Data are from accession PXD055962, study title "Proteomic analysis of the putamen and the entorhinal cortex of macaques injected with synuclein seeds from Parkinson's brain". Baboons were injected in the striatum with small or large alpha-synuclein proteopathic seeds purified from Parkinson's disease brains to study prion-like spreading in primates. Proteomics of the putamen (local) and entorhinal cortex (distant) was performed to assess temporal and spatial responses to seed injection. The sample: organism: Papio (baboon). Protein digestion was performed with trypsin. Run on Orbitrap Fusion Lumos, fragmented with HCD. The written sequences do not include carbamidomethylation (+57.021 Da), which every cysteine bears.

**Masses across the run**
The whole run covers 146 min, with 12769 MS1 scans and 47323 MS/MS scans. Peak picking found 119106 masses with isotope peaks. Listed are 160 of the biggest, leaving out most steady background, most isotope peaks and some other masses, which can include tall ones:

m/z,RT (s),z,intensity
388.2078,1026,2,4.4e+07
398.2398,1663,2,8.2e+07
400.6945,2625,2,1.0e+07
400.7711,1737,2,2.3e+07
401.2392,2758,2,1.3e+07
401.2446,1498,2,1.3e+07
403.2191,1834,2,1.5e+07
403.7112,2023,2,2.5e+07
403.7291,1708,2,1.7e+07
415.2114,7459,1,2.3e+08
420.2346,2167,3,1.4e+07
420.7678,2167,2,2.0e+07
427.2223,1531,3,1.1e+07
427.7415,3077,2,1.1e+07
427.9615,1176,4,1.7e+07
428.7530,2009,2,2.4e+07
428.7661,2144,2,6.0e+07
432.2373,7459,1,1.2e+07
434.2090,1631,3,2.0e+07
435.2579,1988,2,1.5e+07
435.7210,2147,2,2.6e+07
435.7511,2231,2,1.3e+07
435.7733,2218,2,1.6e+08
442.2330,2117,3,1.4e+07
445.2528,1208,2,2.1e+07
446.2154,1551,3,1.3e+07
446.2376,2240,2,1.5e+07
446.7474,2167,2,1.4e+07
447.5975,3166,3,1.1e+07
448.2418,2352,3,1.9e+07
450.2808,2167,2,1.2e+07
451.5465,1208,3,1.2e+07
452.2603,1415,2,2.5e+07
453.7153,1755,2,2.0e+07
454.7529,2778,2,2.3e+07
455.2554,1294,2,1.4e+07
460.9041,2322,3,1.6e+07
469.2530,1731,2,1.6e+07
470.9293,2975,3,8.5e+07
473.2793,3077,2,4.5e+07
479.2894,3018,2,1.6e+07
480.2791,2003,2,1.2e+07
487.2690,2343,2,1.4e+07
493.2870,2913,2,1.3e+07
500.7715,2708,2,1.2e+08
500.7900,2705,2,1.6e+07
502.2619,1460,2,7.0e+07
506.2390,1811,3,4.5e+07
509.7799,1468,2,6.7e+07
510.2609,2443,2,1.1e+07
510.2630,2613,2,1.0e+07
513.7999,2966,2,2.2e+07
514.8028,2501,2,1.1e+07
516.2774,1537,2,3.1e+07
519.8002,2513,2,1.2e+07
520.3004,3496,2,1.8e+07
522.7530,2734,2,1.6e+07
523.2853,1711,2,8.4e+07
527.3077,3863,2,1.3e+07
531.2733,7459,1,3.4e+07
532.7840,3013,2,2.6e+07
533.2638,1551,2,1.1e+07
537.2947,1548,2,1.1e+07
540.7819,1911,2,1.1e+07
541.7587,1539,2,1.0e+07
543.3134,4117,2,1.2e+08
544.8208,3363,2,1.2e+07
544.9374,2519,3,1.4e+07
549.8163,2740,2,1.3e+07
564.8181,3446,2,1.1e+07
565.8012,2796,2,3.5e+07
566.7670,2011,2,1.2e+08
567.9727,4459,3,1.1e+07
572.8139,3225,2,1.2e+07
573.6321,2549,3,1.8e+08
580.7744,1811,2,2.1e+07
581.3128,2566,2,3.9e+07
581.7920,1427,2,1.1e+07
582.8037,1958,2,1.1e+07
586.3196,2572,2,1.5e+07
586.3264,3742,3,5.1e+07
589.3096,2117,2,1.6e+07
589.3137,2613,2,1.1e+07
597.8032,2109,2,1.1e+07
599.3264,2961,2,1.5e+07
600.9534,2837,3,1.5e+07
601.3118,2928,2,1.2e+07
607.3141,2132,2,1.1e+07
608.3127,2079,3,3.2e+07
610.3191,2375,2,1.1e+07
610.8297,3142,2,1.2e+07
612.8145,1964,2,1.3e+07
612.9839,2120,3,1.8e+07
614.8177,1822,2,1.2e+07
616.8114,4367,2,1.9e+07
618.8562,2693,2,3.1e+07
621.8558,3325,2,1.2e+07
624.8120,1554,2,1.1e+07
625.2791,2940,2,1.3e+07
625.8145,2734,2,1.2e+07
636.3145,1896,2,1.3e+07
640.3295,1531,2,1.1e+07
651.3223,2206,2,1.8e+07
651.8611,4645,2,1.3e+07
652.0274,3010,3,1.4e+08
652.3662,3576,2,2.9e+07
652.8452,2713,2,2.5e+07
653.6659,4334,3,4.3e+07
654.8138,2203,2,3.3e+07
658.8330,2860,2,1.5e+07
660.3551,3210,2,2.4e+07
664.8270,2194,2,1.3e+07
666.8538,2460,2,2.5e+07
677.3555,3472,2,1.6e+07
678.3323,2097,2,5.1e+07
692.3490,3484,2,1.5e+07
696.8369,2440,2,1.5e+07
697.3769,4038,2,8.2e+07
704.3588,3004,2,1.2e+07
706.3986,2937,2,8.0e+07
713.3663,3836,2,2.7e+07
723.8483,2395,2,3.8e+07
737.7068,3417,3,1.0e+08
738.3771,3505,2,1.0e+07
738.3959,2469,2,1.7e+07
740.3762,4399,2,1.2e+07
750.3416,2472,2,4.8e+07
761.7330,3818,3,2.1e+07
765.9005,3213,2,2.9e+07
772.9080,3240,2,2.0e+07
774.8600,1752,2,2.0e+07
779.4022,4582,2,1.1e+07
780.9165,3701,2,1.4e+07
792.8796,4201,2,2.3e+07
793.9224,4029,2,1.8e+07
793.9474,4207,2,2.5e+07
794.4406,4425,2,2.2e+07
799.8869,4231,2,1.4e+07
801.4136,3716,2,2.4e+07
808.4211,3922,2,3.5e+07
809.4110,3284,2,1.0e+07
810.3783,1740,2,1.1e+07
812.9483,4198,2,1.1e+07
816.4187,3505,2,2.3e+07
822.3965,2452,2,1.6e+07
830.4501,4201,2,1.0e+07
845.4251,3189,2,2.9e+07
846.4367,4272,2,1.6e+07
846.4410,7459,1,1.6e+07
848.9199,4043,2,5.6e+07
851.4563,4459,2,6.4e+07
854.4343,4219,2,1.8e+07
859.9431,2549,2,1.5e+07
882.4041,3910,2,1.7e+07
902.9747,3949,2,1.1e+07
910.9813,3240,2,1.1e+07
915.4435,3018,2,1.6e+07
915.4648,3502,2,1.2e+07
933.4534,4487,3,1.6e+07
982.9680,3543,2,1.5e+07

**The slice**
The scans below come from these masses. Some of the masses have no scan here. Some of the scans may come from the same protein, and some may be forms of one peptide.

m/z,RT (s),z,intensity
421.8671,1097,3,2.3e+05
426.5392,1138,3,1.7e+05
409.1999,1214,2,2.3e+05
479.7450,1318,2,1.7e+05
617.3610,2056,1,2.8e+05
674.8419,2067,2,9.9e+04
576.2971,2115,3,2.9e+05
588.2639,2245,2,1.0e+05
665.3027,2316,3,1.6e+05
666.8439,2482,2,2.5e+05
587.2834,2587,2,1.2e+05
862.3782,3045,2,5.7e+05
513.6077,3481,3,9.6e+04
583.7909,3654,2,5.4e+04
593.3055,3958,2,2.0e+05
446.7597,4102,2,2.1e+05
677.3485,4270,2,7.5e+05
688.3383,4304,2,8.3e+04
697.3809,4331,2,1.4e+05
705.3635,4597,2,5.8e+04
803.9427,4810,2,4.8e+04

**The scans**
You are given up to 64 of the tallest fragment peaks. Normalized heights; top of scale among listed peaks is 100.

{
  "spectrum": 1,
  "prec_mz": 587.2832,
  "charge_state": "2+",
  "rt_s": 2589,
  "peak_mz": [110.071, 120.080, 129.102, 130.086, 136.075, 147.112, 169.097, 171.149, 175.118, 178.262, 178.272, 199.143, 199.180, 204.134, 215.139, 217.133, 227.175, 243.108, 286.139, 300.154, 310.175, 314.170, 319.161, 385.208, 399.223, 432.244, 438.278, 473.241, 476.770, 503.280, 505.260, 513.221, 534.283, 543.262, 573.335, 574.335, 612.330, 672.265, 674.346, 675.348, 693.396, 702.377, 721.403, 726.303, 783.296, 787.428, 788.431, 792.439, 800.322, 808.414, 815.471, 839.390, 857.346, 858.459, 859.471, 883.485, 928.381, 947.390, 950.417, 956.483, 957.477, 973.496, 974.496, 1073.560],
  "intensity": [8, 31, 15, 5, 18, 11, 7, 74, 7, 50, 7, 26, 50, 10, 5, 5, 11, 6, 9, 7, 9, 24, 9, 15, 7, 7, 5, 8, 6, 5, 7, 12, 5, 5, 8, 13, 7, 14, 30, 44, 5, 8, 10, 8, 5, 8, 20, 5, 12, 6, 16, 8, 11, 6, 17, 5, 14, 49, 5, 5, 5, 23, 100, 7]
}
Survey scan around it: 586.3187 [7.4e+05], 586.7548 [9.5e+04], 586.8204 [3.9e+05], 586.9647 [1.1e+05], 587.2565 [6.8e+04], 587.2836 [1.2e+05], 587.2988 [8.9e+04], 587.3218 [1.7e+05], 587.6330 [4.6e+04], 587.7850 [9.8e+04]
Interpretation: LIFQSCDYK
Match probability: 99%
Protein: Ankyrin repeat and sterile alpha motif domain containing 1B (ANKS1B, A0A096MTX1, Papio anubis)
Fragment annotation: 199.18: a2, 947.39: y7, 120.08: imm(F), 136.08: imm(Y), 129.10: y1-H2O, 672.27: y5, 800.32: y6, 227.18: b2, 147.11: y1, 310.18: y2, 783.30: y6-NH3, 130.09: y1-NH3
Probably mixed in: VVDALGNAIDGK, charge 2, m/z 586.32; its peaks: 199.14: b2, 204.13: y2, 314.17: b3, 319.16: y3, 385.21: b4, 432.24: y4, 503.28: y5, 674.35: y7, 787.43: y8, 973.50: y10

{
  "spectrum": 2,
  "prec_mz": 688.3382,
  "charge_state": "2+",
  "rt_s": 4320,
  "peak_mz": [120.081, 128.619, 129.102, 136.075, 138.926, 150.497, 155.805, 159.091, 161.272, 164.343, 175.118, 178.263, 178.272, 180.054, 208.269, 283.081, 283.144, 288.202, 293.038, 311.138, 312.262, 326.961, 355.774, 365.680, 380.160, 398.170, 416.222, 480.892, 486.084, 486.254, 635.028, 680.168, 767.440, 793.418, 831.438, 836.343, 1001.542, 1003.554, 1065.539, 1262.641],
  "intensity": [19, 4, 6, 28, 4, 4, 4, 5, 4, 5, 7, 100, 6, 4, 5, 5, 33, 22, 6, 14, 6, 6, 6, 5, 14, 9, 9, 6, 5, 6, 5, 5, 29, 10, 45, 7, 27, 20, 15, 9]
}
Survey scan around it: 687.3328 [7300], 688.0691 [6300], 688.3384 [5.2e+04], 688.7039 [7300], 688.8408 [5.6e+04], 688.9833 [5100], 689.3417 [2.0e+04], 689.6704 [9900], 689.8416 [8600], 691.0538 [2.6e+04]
Interpretation: YFSFPGELLM(+15.99)R
Match probability: 90%
Protein: Amino acid transporter (SLC1A3, A0A2I3LY38, Papio anubis)
Fragment annotation: 831.44: y7, 283.14: a2, 767.44: y7-CH4SO, 136.08: imm(Y), 1001.54: y9-CH4SO, 120.08: imm(F), 1065.54: y9, 311.14: b2, 380.16: b3-H2O, 416.22: y7^2, 398.17: b3, 175.12: y1

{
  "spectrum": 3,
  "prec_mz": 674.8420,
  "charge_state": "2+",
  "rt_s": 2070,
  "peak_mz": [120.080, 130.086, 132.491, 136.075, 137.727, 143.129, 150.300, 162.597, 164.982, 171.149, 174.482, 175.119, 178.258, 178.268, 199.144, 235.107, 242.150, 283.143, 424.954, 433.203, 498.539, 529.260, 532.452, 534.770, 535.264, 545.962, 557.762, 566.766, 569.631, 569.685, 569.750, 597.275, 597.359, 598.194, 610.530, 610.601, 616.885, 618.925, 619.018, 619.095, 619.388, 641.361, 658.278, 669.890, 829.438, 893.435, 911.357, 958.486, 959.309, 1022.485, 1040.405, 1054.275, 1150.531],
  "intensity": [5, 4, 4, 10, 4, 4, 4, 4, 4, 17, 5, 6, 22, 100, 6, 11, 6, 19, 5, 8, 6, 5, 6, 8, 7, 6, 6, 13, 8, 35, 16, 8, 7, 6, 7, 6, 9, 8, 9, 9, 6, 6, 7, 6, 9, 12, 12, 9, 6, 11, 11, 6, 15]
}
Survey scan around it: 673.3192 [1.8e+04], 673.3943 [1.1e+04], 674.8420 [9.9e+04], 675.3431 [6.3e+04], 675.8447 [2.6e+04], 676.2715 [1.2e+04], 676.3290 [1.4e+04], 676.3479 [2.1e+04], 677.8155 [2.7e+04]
Interpretation: VVQETM(+15.99)LVEER
Match probability: 99%
Protein: Erythrocyte membrane protein band 4.1 like 3 (EPB41L3, A0A2I3MPL2, Papio anubis)
Fragment annotation: 171.15: a2, 1150.53: y9, 566.77: y9-H2O^2, 893.44: y7, 1022.49: y8, 958.49: y8-CH4SO, 829.44: y7-CH4SO, 433.20: y3, 199.14: b2, 175.12: y1

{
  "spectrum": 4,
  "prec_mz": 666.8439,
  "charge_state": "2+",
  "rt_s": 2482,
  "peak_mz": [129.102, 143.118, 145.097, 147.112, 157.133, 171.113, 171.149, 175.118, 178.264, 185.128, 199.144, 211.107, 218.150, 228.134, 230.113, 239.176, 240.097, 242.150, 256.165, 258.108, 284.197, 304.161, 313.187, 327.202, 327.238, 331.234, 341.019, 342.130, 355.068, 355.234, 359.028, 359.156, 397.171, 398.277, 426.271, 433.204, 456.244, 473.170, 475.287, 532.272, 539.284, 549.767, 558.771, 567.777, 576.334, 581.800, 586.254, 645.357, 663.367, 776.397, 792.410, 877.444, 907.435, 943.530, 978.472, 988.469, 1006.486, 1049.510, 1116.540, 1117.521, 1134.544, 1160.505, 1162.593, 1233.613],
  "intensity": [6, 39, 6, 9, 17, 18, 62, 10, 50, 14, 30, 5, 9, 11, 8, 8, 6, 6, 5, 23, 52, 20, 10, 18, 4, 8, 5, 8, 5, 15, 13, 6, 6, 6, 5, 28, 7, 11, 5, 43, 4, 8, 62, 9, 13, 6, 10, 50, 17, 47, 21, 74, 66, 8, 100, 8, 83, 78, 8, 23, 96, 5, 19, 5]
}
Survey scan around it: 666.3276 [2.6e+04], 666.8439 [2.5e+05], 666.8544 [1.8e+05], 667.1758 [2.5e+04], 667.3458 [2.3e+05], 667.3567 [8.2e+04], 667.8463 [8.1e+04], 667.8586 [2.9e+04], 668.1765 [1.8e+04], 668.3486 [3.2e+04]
Relative to scan 3, this peptide measures about 16.00 Da lighter. Shared peaks include that scan's b2, y1 and y3. Moved by the same mass: that scan's y7 to 877.44, y8 to 1006.49, y9 to 1134.54.
Interpretation: VVQETMLVEER
Match probability: 99%
Protein: Erythrocyte membrane protein band 4.1 like 3 (EPB41L3, A0A2I3MPL2, Papio anubis)
Fragment annotation: 1134.54: y9, 1006.49: y8, 877.44: y7, 171.15: a2, 558.77: y9-H2O^2, 645.36: y5, 776.40: y6, 532.27: y4, 199.14: b2, 433.20: y3, 1117.52: y9-NH3, 258.11: int. QE, 304.16: y2, 327.20: b3, 228.13: int. VQ, 175.12: y1, 567.78: y9^2, 230.11: int. QE-CO, 988.47: y8-H2O, 1116.54: y9-H2O, 456.24: b4, 240.10: int. QE-H2O, 359.16: int. QET, 1233.61: y10, 539.28: b5-H2O
Probably mixed in: GILAADESTGSIAK, charge 2, m/z 666.85; its peaks: 147.11: y1, 171.11: b2, 218.15: y2, 284.20: b3, 331.23: y3, 355.23: b4, 426.27: b5, 475.29: y5, 576.33: y6, 663.37: y7, 792.41: y8, 907.44: y9, 978.47: y10, 1049.51: y11, 1162.59: y12

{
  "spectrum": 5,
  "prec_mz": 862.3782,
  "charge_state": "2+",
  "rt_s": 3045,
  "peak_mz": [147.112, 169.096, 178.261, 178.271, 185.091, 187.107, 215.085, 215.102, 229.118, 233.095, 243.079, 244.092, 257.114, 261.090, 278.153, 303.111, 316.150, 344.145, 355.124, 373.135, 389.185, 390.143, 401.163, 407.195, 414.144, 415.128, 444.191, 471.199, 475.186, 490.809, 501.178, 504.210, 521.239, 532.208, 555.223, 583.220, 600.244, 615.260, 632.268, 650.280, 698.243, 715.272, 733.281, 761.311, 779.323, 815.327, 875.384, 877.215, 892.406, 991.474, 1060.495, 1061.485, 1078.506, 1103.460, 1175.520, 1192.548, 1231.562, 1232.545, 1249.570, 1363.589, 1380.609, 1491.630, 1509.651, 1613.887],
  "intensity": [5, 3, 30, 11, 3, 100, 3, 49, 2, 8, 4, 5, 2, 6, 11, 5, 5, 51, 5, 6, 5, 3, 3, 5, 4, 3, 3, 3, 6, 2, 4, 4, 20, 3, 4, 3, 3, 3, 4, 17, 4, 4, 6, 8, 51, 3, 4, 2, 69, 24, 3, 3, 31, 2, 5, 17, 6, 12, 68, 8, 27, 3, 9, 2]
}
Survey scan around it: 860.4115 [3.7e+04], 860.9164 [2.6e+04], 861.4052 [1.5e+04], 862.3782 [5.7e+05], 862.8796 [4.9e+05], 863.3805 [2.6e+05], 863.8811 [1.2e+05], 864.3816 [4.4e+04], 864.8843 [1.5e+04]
Interpretation: DVEMGNSVIEENEMK
Match probability: 99%
Protein: Amino acid transporter (SLC1A3, A0A2I3LY38, Papio anubis)
Fragment annotation: 187.11: a2, 892.41: y7, 1249.57: y11, 344.15: b3, 779.32: y6, 215.10: b2, 1078.51: y9, 1380.61: y12, 991.47: y8, 521.24: y4, 650.28: y5, 1192.55: y10, 1232.55: y11-NH3, 278.15: y2, 1509.65: y13, 761.31: y6-H2O, 233.10: int. EM-CO, 1363.59: y12-NH3, 373.14: int. EEN, 475.19: b4, 733.28: b7, 261.09: int. EM, 1231.56: y11-H2O, 147.11: y1, 1175.52: y10-NH3, 303.11: int. MGN, 355.12: int. EEN-H2O, 316.15: a3, 389.19: y3-H2O, 407.20: y3, 244.09: int. EN, 243.08: int. EM-H2O, 504.21: y4-NH3, 715.27: b7-H2O, 632.27: y5-H2O, 875.38: y7-NH3, 532.21: b5, 1491.63: y13-H2O, 390.14: int. MGNS, 815.33: b8-NH3, 1060.50: y9-H2O, 1061.49: y9-NH3, 229.12: int. VE

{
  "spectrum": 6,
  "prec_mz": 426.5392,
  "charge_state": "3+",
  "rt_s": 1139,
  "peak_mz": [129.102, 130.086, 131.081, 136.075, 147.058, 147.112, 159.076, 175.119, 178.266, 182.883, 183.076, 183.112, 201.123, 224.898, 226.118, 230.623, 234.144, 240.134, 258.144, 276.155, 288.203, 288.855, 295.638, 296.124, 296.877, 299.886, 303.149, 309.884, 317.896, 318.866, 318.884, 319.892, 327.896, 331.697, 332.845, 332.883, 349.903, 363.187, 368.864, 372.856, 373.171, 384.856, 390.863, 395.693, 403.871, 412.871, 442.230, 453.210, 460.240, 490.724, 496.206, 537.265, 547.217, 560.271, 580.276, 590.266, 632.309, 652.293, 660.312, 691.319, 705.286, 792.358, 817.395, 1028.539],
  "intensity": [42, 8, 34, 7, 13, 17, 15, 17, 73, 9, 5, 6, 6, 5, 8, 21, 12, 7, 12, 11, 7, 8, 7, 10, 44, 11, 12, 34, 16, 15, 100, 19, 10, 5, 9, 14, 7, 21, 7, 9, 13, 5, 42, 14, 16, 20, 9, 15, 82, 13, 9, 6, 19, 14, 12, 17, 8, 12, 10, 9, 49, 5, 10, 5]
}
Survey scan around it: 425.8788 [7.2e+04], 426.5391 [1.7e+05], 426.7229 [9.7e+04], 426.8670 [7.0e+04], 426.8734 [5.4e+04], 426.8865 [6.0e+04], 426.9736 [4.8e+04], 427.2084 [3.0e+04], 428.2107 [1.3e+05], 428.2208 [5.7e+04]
Interpretation: SACK(+14.02)EDIPSEK
Match probability: 70%
Other candidates: SACKE(+14.02)DIPSEK, probability 10%
Too few site-determining ions to place the modification firmly.
Protein: Astrocytic phosphoprotein PEA-15 (PEA15, A0A096MTM7, Papio anubis)
Fragment annotation, taking the likeliest candidate: 460.24: y4, 705.29: b6, 129.10: y1-H2O, 131.08: a2, 363.19: y3, 230.62: y4^2, 547.22: int. CK(+14.02)ED, 147.11: y1, 159.08: b2, 560.27: y9^2, 258.14: y2-H2O, 276.16: y2, 817.40: y7, 442.23: y4-H2O, 130.09: y1-NH3

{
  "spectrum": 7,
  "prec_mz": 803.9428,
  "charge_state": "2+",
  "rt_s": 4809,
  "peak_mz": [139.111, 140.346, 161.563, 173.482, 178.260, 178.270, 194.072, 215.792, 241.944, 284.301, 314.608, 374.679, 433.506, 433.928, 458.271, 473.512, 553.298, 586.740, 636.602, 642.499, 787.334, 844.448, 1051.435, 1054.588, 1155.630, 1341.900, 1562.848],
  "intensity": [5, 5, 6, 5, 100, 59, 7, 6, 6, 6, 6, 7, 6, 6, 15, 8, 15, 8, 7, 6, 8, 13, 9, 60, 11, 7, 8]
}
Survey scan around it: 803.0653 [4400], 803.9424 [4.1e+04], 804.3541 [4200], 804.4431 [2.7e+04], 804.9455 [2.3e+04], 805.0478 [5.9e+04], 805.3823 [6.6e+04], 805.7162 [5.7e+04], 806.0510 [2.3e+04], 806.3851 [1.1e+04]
Interpretation: (-17.03)-QVIQTPLADSLPVSR
Match probability: 90%
Protein: SET binding factor 1 (SBF1, A0A2I3MBX1, Papio anubis)
Fragment annotation: 1054.59: y10, 553.30: b5, 458.27: y4, 844.45: y8, 1155.63: y11

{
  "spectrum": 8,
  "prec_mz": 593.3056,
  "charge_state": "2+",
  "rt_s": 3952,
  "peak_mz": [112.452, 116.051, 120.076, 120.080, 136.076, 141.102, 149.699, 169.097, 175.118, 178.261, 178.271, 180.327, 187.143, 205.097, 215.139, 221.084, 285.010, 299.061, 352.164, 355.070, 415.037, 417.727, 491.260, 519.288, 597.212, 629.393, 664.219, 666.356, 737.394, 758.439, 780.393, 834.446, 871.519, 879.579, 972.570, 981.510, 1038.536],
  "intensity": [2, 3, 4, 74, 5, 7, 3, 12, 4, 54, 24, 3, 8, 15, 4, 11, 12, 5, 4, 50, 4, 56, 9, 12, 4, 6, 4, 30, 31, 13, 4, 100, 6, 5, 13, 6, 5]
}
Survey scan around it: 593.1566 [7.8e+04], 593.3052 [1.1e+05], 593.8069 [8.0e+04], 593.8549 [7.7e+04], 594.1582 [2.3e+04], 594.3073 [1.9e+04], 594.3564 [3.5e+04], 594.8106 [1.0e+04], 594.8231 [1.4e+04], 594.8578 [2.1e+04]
Interpretation: FGFPAFSGISR
Match probability: 99%
Protein: Biliverdin reductase A (BLVRA, A0A2I3LKA6, Papio anubis)
Fragment annotation: 834.45: y8, 120.08: imm(F), 417.73: y8^2, 737.39: y7, 666.36: y6, 205.10: b2, 169.10: int. PA, 519.29: y5, 491.26: y9^2, 141.10: int. PA-CO, 981.51: y9, 1038.54: y10, 352.16: b3, 175.12: y1
Probably mixed in: LTTLELLEVR, charge 2, m/z 593.85; its peaks: 215.14: b2, 629.39: y5, 758.44: y6, 871.52: y7, 972.57: y8

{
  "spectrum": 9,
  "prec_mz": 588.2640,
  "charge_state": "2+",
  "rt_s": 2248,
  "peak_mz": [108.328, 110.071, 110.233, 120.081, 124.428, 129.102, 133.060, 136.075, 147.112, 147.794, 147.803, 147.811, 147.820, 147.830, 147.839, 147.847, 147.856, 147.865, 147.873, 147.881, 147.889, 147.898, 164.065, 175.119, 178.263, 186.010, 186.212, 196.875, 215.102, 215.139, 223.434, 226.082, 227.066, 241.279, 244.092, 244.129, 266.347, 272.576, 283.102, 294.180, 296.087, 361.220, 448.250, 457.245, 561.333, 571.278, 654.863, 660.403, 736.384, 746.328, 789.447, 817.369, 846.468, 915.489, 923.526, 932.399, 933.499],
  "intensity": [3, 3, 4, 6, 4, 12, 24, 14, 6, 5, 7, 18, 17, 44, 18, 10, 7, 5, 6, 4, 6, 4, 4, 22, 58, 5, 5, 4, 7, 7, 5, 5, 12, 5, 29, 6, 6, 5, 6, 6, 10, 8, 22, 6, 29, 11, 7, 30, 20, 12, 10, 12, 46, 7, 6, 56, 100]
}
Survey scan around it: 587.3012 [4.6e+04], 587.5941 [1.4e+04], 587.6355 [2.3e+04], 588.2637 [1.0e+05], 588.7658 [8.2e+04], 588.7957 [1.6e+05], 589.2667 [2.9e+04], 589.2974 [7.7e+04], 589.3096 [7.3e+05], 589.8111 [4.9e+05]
Interpretation: SGVDADSSYFK
Match probability: 99%
Protein: Dehydrogenase/reductase 7 (DHRS7, A0A096NVG3, Papio anubis)
Fragment annotation: 932.40: y8, 136.08: imm(Y), 817.37: y7, 129.10: y1-H2O, 746.33: y6, 294.18: y2, 120.08: imm(F), 244.13: b3, 457.25: y3, 147.11: y1

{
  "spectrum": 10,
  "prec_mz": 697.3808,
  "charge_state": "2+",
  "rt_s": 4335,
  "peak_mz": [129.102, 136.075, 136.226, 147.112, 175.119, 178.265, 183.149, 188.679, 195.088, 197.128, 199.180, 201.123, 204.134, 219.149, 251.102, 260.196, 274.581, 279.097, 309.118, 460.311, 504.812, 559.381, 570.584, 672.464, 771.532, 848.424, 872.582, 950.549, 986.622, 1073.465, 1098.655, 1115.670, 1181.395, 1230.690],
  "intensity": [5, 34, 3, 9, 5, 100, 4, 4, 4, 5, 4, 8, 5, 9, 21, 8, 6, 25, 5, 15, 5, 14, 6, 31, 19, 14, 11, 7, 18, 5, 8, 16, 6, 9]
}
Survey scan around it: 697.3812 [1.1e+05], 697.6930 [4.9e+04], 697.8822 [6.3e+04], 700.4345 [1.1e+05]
Interpretation: YDENTVLVSLLK
Match probability: 99%
Protein: Ubiquitin-like modifier-activating enzyme ATG7 (ATG7, A0A8I5NC53, Papio anubis)
Fragment annotation: 136.08: imm(Y), 672.46: y6, 279.10: b2, 251.10: a2, 771.53: y7, 986.62: y9, 1115.67: y10, 460.31: y4, 559.38: y5, 872.58: y8, 147.11: y1, 1230.69: y11, 201.12: int. TV, 260.20: y2, 129.10: y1-H2O

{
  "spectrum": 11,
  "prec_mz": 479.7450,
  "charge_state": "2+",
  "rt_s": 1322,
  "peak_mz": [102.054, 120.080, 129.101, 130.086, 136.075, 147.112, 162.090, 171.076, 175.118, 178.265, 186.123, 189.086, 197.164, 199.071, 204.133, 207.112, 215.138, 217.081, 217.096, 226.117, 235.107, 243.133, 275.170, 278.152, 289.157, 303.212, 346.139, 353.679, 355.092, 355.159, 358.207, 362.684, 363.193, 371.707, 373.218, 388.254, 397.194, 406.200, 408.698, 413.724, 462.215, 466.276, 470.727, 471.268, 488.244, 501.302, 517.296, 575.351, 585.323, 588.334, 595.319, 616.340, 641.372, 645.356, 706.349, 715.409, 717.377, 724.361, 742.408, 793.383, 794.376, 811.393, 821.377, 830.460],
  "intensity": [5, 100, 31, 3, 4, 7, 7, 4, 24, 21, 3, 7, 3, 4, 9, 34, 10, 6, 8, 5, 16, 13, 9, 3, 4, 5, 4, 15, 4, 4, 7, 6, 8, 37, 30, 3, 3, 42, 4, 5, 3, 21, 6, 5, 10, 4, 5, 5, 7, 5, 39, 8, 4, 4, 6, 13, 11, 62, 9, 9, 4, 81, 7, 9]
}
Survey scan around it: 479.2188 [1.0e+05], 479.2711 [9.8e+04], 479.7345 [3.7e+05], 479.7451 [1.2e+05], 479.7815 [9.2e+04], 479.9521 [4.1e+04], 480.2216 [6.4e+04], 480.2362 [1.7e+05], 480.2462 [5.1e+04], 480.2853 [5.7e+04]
Interpretation: ESPQEIAGK
Match probability: 90%
Protein: Sorbitol dehydrogenase (SORD, A0A2I3MAV2, Papio anubis)
Fragment annotation: 371.71: y7^2, 129.10: y1-H2O, 742.41: y7, 204.13: y2, 275.17: y3, 363.19: y7-NH3^2, 189.09: a2, 147.11: y1, 217.08: b2, 517.30: y5, 102.05: a1, 199.07: b2-H2O, 645.36: y6, 130.09: y1-NH3, 186.12: y2-H2O, 388.25: y4

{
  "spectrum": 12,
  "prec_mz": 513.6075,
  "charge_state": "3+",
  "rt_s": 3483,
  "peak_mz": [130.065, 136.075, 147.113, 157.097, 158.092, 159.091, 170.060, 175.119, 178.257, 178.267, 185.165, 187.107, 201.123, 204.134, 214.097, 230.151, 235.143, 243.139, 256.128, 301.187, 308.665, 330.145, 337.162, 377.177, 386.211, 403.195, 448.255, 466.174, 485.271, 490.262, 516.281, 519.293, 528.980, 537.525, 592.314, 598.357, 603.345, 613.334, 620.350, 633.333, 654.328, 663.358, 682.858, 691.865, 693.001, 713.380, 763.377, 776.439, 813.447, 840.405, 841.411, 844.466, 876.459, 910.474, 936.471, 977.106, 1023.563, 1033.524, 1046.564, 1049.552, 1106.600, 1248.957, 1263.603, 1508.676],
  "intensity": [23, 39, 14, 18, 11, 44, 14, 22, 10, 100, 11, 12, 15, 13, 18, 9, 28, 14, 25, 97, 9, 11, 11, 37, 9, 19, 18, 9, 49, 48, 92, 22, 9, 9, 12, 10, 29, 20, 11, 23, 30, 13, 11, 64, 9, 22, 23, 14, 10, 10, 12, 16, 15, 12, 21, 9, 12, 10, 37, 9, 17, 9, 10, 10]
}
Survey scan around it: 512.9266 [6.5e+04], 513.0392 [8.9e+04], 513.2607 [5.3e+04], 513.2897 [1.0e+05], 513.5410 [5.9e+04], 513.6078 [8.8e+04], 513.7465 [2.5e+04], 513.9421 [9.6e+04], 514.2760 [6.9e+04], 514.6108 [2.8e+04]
Interpretation: GVAGAHGLLCLLSDR
Match probability: 99%
Protein: Glyoxylate reductase/hydroxypyruvate reductase (GRHPR, A0A8I5NG42, Papio anubis)
Fragment annotation: 516.28: b11-H2O^2, 691.87: y13^2, 490.26: y4, 1046.56: y9, 377.18: y3, 603.35: y5, 763.38: y6, 175.12: y1, 936.47: b10, 157.10: b2, 876.46: y7, 776.44: b9, 663.36: b8, 592.31: y10^2, 337.16: int. AGAH, 158.09: y1-NH3, 682.86: b14^2, 1049.55: b11

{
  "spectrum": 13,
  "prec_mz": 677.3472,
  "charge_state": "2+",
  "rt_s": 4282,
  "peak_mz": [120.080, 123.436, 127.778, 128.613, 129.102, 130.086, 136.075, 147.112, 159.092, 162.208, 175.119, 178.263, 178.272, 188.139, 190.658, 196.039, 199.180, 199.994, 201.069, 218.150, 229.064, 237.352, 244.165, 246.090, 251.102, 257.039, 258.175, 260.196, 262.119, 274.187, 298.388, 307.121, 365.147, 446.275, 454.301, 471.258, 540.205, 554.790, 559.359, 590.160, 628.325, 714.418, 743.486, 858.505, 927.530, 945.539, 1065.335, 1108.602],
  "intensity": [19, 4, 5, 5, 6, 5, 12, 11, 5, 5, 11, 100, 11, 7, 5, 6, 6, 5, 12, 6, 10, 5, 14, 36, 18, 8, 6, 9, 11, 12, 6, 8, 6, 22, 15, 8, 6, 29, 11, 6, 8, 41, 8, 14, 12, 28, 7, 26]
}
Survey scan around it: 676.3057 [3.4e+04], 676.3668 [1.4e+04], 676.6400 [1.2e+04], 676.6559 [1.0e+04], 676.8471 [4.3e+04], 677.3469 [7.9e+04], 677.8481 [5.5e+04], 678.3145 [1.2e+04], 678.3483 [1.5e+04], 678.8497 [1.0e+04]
Interpretation: MNYSDAIIWLK
Match probability: 99%
Protein: Asparagine--tRNA ligase, cytoplasmic (NARS1, A0A2I3LUD7, Papio anubis)
Fragment annotation: 246.09: b2, 945.54: y8, 1108.60: y9, 446.28: y3, 858.51: y7, 136.08: imm(Y), 927.53: y8-H2O, 147.11: y1, 559.36: y4, 229.06: b2-NH3, 260.20: y2, 743.49: y6, 129.10: y1-H2O, 365.15: int. NYS, 130.09: y1-NH3, 159.09: imm(W)

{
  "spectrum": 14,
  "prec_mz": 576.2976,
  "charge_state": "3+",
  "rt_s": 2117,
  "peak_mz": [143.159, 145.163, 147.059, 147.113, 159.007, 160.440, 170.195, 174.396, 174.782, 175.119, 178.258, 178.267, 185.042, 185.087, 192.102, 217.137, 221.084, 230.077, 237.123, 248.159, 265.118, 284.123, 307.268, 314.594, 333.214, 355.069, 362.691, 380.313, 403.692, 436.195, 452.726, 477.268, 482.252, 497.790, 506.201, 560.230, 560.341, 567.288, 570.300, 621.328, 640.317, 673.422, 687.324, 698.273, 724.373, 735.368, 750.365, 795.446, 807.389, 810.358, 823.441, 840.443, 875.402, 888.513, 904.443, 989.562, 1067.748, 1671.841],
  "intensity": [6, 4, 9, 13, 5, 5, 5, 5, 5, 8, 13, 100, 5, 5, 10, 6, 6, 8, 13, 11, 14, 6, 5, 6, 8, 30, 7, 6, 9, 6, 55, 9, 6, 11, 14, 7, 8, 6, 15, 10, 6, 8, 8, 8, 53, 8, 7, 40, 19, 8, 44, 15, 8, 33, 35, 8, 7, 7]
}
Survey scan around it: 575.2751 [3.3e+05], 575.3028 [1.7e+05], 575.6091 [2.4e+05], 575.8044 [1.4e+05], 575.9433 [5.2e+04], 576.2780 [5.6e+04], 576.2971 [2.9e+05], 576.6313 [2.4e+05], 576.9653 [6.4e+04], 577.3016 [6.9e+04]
Interpretation: RAEGVGPGVPGEVEM(+15.99)VK
Match probability: 90%
Protein: Mitogen-activated protein kinase (MAPK3, A0A096NHR1, Papio anubis)
Fragment annotation: 452.73: y8^2, 724.37: b8, 823.44: b9, 795.45: a9, 904.44: y8, 807.39: y7, 840.44: y8-CH4SO, 570.30: b6, 147.11: y1, 621.33: y5, 362.69: b8^2, 750.37: y6, 284.12: int. PGE

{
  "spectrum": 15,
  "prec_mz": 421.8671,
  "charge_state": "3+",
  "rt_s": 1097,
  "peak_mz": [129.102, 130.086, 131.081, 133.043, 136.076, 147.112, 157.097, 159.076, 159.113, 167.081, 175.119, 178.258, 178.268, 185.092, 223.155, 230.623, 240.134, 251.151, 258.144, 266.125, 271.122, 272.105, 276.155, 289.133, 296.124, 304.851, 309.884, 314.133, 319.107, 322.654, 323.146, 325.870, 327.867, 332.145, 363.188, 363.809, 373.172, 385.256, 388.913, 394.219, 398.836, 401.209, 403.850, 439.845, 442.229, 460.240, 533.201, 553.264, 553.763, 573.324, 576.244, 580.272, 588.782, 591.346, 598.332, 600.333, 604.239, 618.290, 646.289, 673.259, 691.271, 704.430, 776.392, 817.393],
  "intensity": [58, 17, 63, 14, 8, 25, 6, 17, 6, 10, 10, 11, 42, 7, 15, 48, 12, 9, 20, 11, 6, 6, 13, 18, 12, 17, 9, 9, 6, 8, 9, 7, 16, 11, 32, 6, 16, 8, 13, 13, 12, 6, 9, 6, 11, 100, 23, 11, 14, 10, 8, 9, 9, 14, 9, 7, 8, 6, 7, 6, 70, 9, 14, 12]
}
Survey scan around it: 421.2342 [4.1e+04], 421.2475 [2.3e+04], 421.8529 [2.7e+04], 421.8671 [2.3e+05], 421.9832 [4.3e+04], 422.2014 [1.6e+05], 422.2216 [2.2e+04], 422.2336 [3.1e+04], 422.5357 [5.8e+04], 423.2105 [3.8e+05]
Interpretation: SACKEDIPSEK
Match probability: 99%
Protein: Astrocytic phosphoprotein PEA-15 (PEA15, A0A096MTM7, Papio anubis)
Fragment annotation: 460.24: y4, 691.27: b6, 131.08: a2, 129.10: y1-H2O, 230.62: y4^2, 363.19: y3, 147.11: y1, 533.20: int. CKED, 258.14: y2-H2O, 289.13: int. CK, 130.09: y1-NH3, 159.08: b2, 373.17: int. KED, 553.76: y9^2 M+1, 133.04: imm(C(cam)), 276.16: y2, 817.39: y7, 296.12: int. PSE-H2O, 553.26: y9^2, 442.23: y4-H2O, 167.08: int. PS-H2O, 573.32: y5, 314.13: int. PSE, 580.27: y10-NH3^2, 588.78: y10^2, 576.24: b5, 185.09: int. PS, 319.11: b3, 157.10: int. PS-CO, 673.26: b6-H2O

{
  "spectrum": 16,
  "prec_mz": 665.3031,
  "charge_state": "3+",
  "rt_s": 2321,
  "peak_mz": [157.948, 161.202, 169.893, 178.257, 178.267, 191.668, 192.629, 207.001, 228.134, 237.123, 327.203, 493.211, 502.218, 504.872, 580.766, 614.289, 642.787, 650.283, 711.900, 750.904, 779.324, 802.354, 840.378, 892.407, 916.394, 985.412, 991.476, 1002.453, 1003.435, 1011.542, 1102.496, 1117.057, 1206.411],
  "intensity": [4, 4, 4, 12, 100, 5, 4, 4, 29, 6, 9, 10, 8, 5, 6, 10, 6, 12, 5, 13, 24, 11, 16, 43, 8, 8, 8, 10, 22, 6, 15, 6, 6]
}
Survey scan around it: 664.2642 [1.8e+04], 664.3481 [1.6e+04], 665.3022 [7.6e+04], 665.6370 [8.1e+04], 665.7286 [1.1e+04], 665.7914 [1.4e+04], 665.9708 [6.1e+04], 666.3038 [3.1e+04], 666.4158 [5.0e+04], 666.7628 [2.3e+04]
Relative to scan 5, the neutral mass is about 270.15 Da heavier. The peaks in common include scan 5's y5, y6, y7 and y8. Moved by the same mass: that scan's b3 to 614.29 (b5 here), b5 to 802.35 (b7 here), b7 to 1003.44 (b9 here).
Interpretation: NRDVEMGNSVIEENEMK
Match probability: 90%
Protein: Amino acid transporter (SLC1A3, A0A2I3LY38, Papio anubis)
Fragment annotation: 892.41: y7, 779.32: y6, 1003.44: b9, 1102.50: b10, 650.28: y5, 802.35: b7, 493.21: b9-H2O^2, 614.29: b5, 916.39: b8, 502.22: b9^2, 985.41: b9-H2O, 991.48: y8

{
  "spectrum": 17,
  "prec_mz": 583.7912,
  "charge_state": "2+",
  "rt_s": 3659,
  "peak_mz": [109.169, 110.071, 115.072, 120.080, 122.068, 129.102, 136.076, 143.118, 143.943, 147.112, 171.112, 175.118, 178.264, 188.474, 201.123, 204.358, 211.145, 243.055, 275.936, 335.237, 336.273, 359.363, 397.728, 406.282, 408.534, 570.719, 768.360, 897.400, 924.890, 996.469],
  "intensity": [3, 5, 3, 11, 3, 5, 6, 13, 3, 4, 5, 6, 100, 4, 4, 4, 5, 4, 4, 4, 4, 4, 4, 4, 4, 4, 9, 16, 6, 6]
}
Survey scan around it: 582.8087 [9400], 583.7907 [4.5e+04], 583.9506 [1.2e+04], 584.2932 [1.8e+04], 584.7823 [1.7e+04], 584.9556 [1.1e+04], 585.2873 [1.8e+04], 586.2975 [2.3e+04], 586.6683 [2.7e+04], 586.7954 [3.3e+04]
Interpretation: GLVEDDFLMK
Match probability: 90%
Protein: SET binding factor 1 (SBF1, A0A2I3MBX1, Papio anubis)
Fragment annotation: 897.40: y7, 143.12: a2, 120.08: imm(F), 768.36: y6, 996.47: y8, 129.10: y1-H2O, 171.11: b2, 147.11: y1

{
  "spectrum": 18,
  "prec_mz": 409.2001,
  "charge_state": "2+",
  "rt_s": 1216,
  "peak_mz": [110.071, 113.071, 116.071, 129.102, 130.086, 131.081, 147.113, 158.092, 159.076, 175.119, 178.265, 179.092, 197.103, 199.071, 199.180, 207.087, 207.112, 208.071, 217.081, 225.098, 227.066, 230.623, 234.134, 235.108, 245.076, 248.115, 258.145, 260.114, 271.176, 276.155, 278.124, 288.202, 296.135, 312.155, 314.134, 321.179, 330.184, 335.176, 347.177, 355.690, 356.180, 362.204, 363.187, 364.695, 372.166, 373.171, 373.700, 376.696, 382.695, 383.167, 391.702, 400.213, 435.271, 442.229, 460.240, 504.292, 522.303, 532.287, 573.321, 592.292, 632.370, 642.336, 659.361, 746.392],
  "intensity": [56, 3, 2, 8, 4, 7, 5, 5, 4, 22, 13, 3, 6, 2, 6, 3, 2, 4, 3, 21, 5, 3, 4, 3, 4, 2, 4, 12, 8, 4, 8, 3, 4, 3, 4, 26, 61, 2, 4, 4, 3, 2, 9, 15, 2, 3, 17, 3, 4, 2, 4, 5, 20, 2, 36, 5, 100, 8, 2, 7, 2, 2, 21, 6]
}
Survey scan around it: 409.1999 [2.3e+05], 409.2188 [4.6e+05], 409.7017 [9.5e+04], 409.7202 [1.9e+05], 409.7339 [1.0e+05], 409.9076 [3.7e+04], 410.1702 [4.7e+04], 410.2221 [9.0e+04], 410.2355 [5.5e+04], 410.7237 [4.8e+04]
Relative to scan 15, the neutral mass is about 446.19 Da lighter. Shared peaks include that scan's y1, y2, y3, y4, y4^2 and y5. Moved by the same mass: scan 15's b6 to 245.08 (b2 here).
Interpretation: EDIPSEK
Match probability: 90%
Protein: Astrocytic phosphoprotein PEA-15 (PEA15, A0A096MTM7, Papio anubis)
Fragment annotation: 460.24: y4, 363.19: y3, 129.10: y1-H2O, 147.11: y1, 227.07: b2-H2O, 245.08: b2, 276.16: y2, 258.15: y2-H2O, 130.09: y1-NH3, 230.62: y4^2, 217.08: a2, 442.23: y4-H2O, 573.32: y5

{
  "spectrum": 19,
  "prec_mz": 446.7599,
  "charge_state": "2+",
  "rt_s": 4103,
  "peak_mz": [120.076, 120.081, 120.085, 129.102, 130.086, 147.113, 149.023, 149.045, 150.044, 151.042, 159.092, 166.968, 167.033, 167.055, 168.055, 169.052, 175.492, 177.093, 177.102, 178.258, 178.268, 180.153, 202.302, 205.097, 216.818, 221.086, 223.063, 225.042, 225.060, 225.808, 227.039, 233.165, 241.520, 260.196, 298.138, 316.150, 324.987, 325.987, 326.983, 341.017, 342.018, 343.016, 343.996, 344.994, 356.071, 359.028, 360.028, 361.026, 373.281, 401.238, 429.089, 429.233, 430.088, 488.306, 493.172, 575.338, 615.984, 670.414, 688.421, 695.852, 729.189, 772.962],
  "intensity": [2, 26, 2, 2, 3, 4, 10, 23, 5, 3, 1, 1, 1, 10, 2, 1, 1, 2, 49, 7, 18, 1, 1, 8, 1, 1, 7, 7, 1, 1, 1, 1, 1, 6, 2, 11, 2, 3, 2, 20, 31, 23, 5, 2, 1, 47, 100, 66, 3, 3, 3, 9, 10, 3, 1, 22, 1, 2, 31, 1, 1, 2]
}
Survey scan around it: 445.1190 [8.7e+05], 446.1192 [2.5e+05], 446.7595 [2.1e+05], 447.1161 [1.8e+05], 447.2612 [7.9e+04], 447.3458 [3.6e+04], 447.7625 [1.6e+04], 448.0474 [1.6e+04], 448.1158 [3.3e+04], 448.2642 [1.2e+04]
Interpretation: GFLSDLLK
Match probability: 99%
Protein: Calbindin 2 (CALB2, A0A2I3N0D7, Papio anubis)
Fragment annotation: 177.10: a2, 688.42: y6, 120.08: imm(F), 575.34: y5, 316.15: int. LSD, 429.23: int. LSDL, 205.10: b2, 260.20: y2, 147.11: y1, 373.28: y3, 488.31: y4, 130.09: y1-NH3, 298.14: int. LSD-H2O, 129.10: y1-H2O, 670.41: y6-H2O

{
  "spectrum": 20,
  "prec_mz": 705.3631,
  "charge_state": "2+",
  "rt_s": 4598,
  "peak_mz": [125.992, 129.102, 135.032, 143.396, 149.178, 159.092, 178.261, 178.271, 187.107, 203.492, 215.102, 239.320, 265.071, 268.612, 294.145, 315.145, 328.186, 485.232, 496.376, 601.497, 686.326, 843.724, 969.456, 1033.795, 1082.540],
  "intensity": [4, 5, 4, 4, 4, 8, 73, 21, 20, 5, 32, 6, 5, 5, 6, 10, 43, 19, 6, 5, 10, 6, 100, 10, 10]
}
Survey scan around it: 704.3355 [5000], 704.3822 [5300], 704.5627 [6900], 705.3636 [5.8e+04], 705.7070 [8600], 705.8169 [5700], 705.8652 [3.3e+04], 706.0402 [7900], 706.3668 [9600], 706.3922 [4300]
Interpretation: DVLLPWYNAYR
Match probability: 90%
Protein: Isoleucine--tRNA ligase, cytoplasmic (IARS1, A0A096P232, Papio anubis)
Fragment annotation: 969.46: y7, 328.19: b3, 215.10: b2, 187.11: a2, 485.23: y7^2, 686.33: y5, 1082.54: y8, 159.09: imm(W)

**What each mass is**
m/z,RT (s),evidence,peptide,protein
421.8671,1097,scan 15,SACKEDIPSEK,PEA15
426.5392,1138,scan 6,SACK(+14.02)EDIPSEK (site uncertain),PEA15
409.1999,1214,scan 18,EDIPSEK,PEA15
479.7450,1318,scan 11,ESPQEIAGK,SORD
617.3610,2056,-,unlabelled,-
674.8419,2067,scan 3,VVQETM(+15.99)LVEER,EPB41L3
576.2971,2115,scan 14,RAEGVGPGVPGEVEM(+15.99)VK,MAPK3
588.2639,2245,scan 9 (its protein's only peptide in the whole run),SGVDADSSYFK,DHRS7 (rests on one peptide)
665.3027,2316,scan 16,NRDVEMGNSVIEENEMK,SLC1A3
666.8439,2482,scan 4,VVQETMLVEER,EPB41L3
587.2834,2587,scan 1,LIFQSCDYK,ANKS1B
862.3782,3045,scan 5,DVEMGNSVIEENEMK,SLC1A3
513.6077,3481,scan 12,GVAGAHGLLCLLSDR,GRHPR
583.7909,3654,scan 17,GLVEDDFLMK,SBF1
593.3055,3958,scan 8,FGFPAFSGISR,BLVRA
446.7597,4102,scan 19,GFLSDLLK,CALB2
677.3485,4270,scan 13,MNYSDAIIWLK,NARS1
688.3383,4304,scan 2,YFSFPGELLM(+15.99)R,SLC1A3
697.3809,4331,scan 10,YDENTVLVSLLK,ATG7
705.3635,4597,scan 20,DVLLPWYNAYR,IARS1
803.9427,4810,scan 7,(-17.03)-QVIQTPLADSLPVSR,SBF1

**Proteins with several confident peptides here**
- Scans 2, 5 and 16: 3 peptides of Amino acid transporter (SLC1A3, A0A2I3LY38, Papio anubis). These scans cover residues 80-90 and 504-520 of its 542 residues.
- Scans 6, 15 and 18: 2 peptides of Astrocytic phosphoprotein PEA-15 (PEA15, A0A096MTM7, Papio anubis). These scans cover residues 46-56 of its 151 residues.
- Scans 7 and 17: 2 peptides of SET binding factor 1 (SBF1, A0A2I3MBX1, Papio anubis). These scans cover residues 299-313 and 514-523 of its 2109 residues.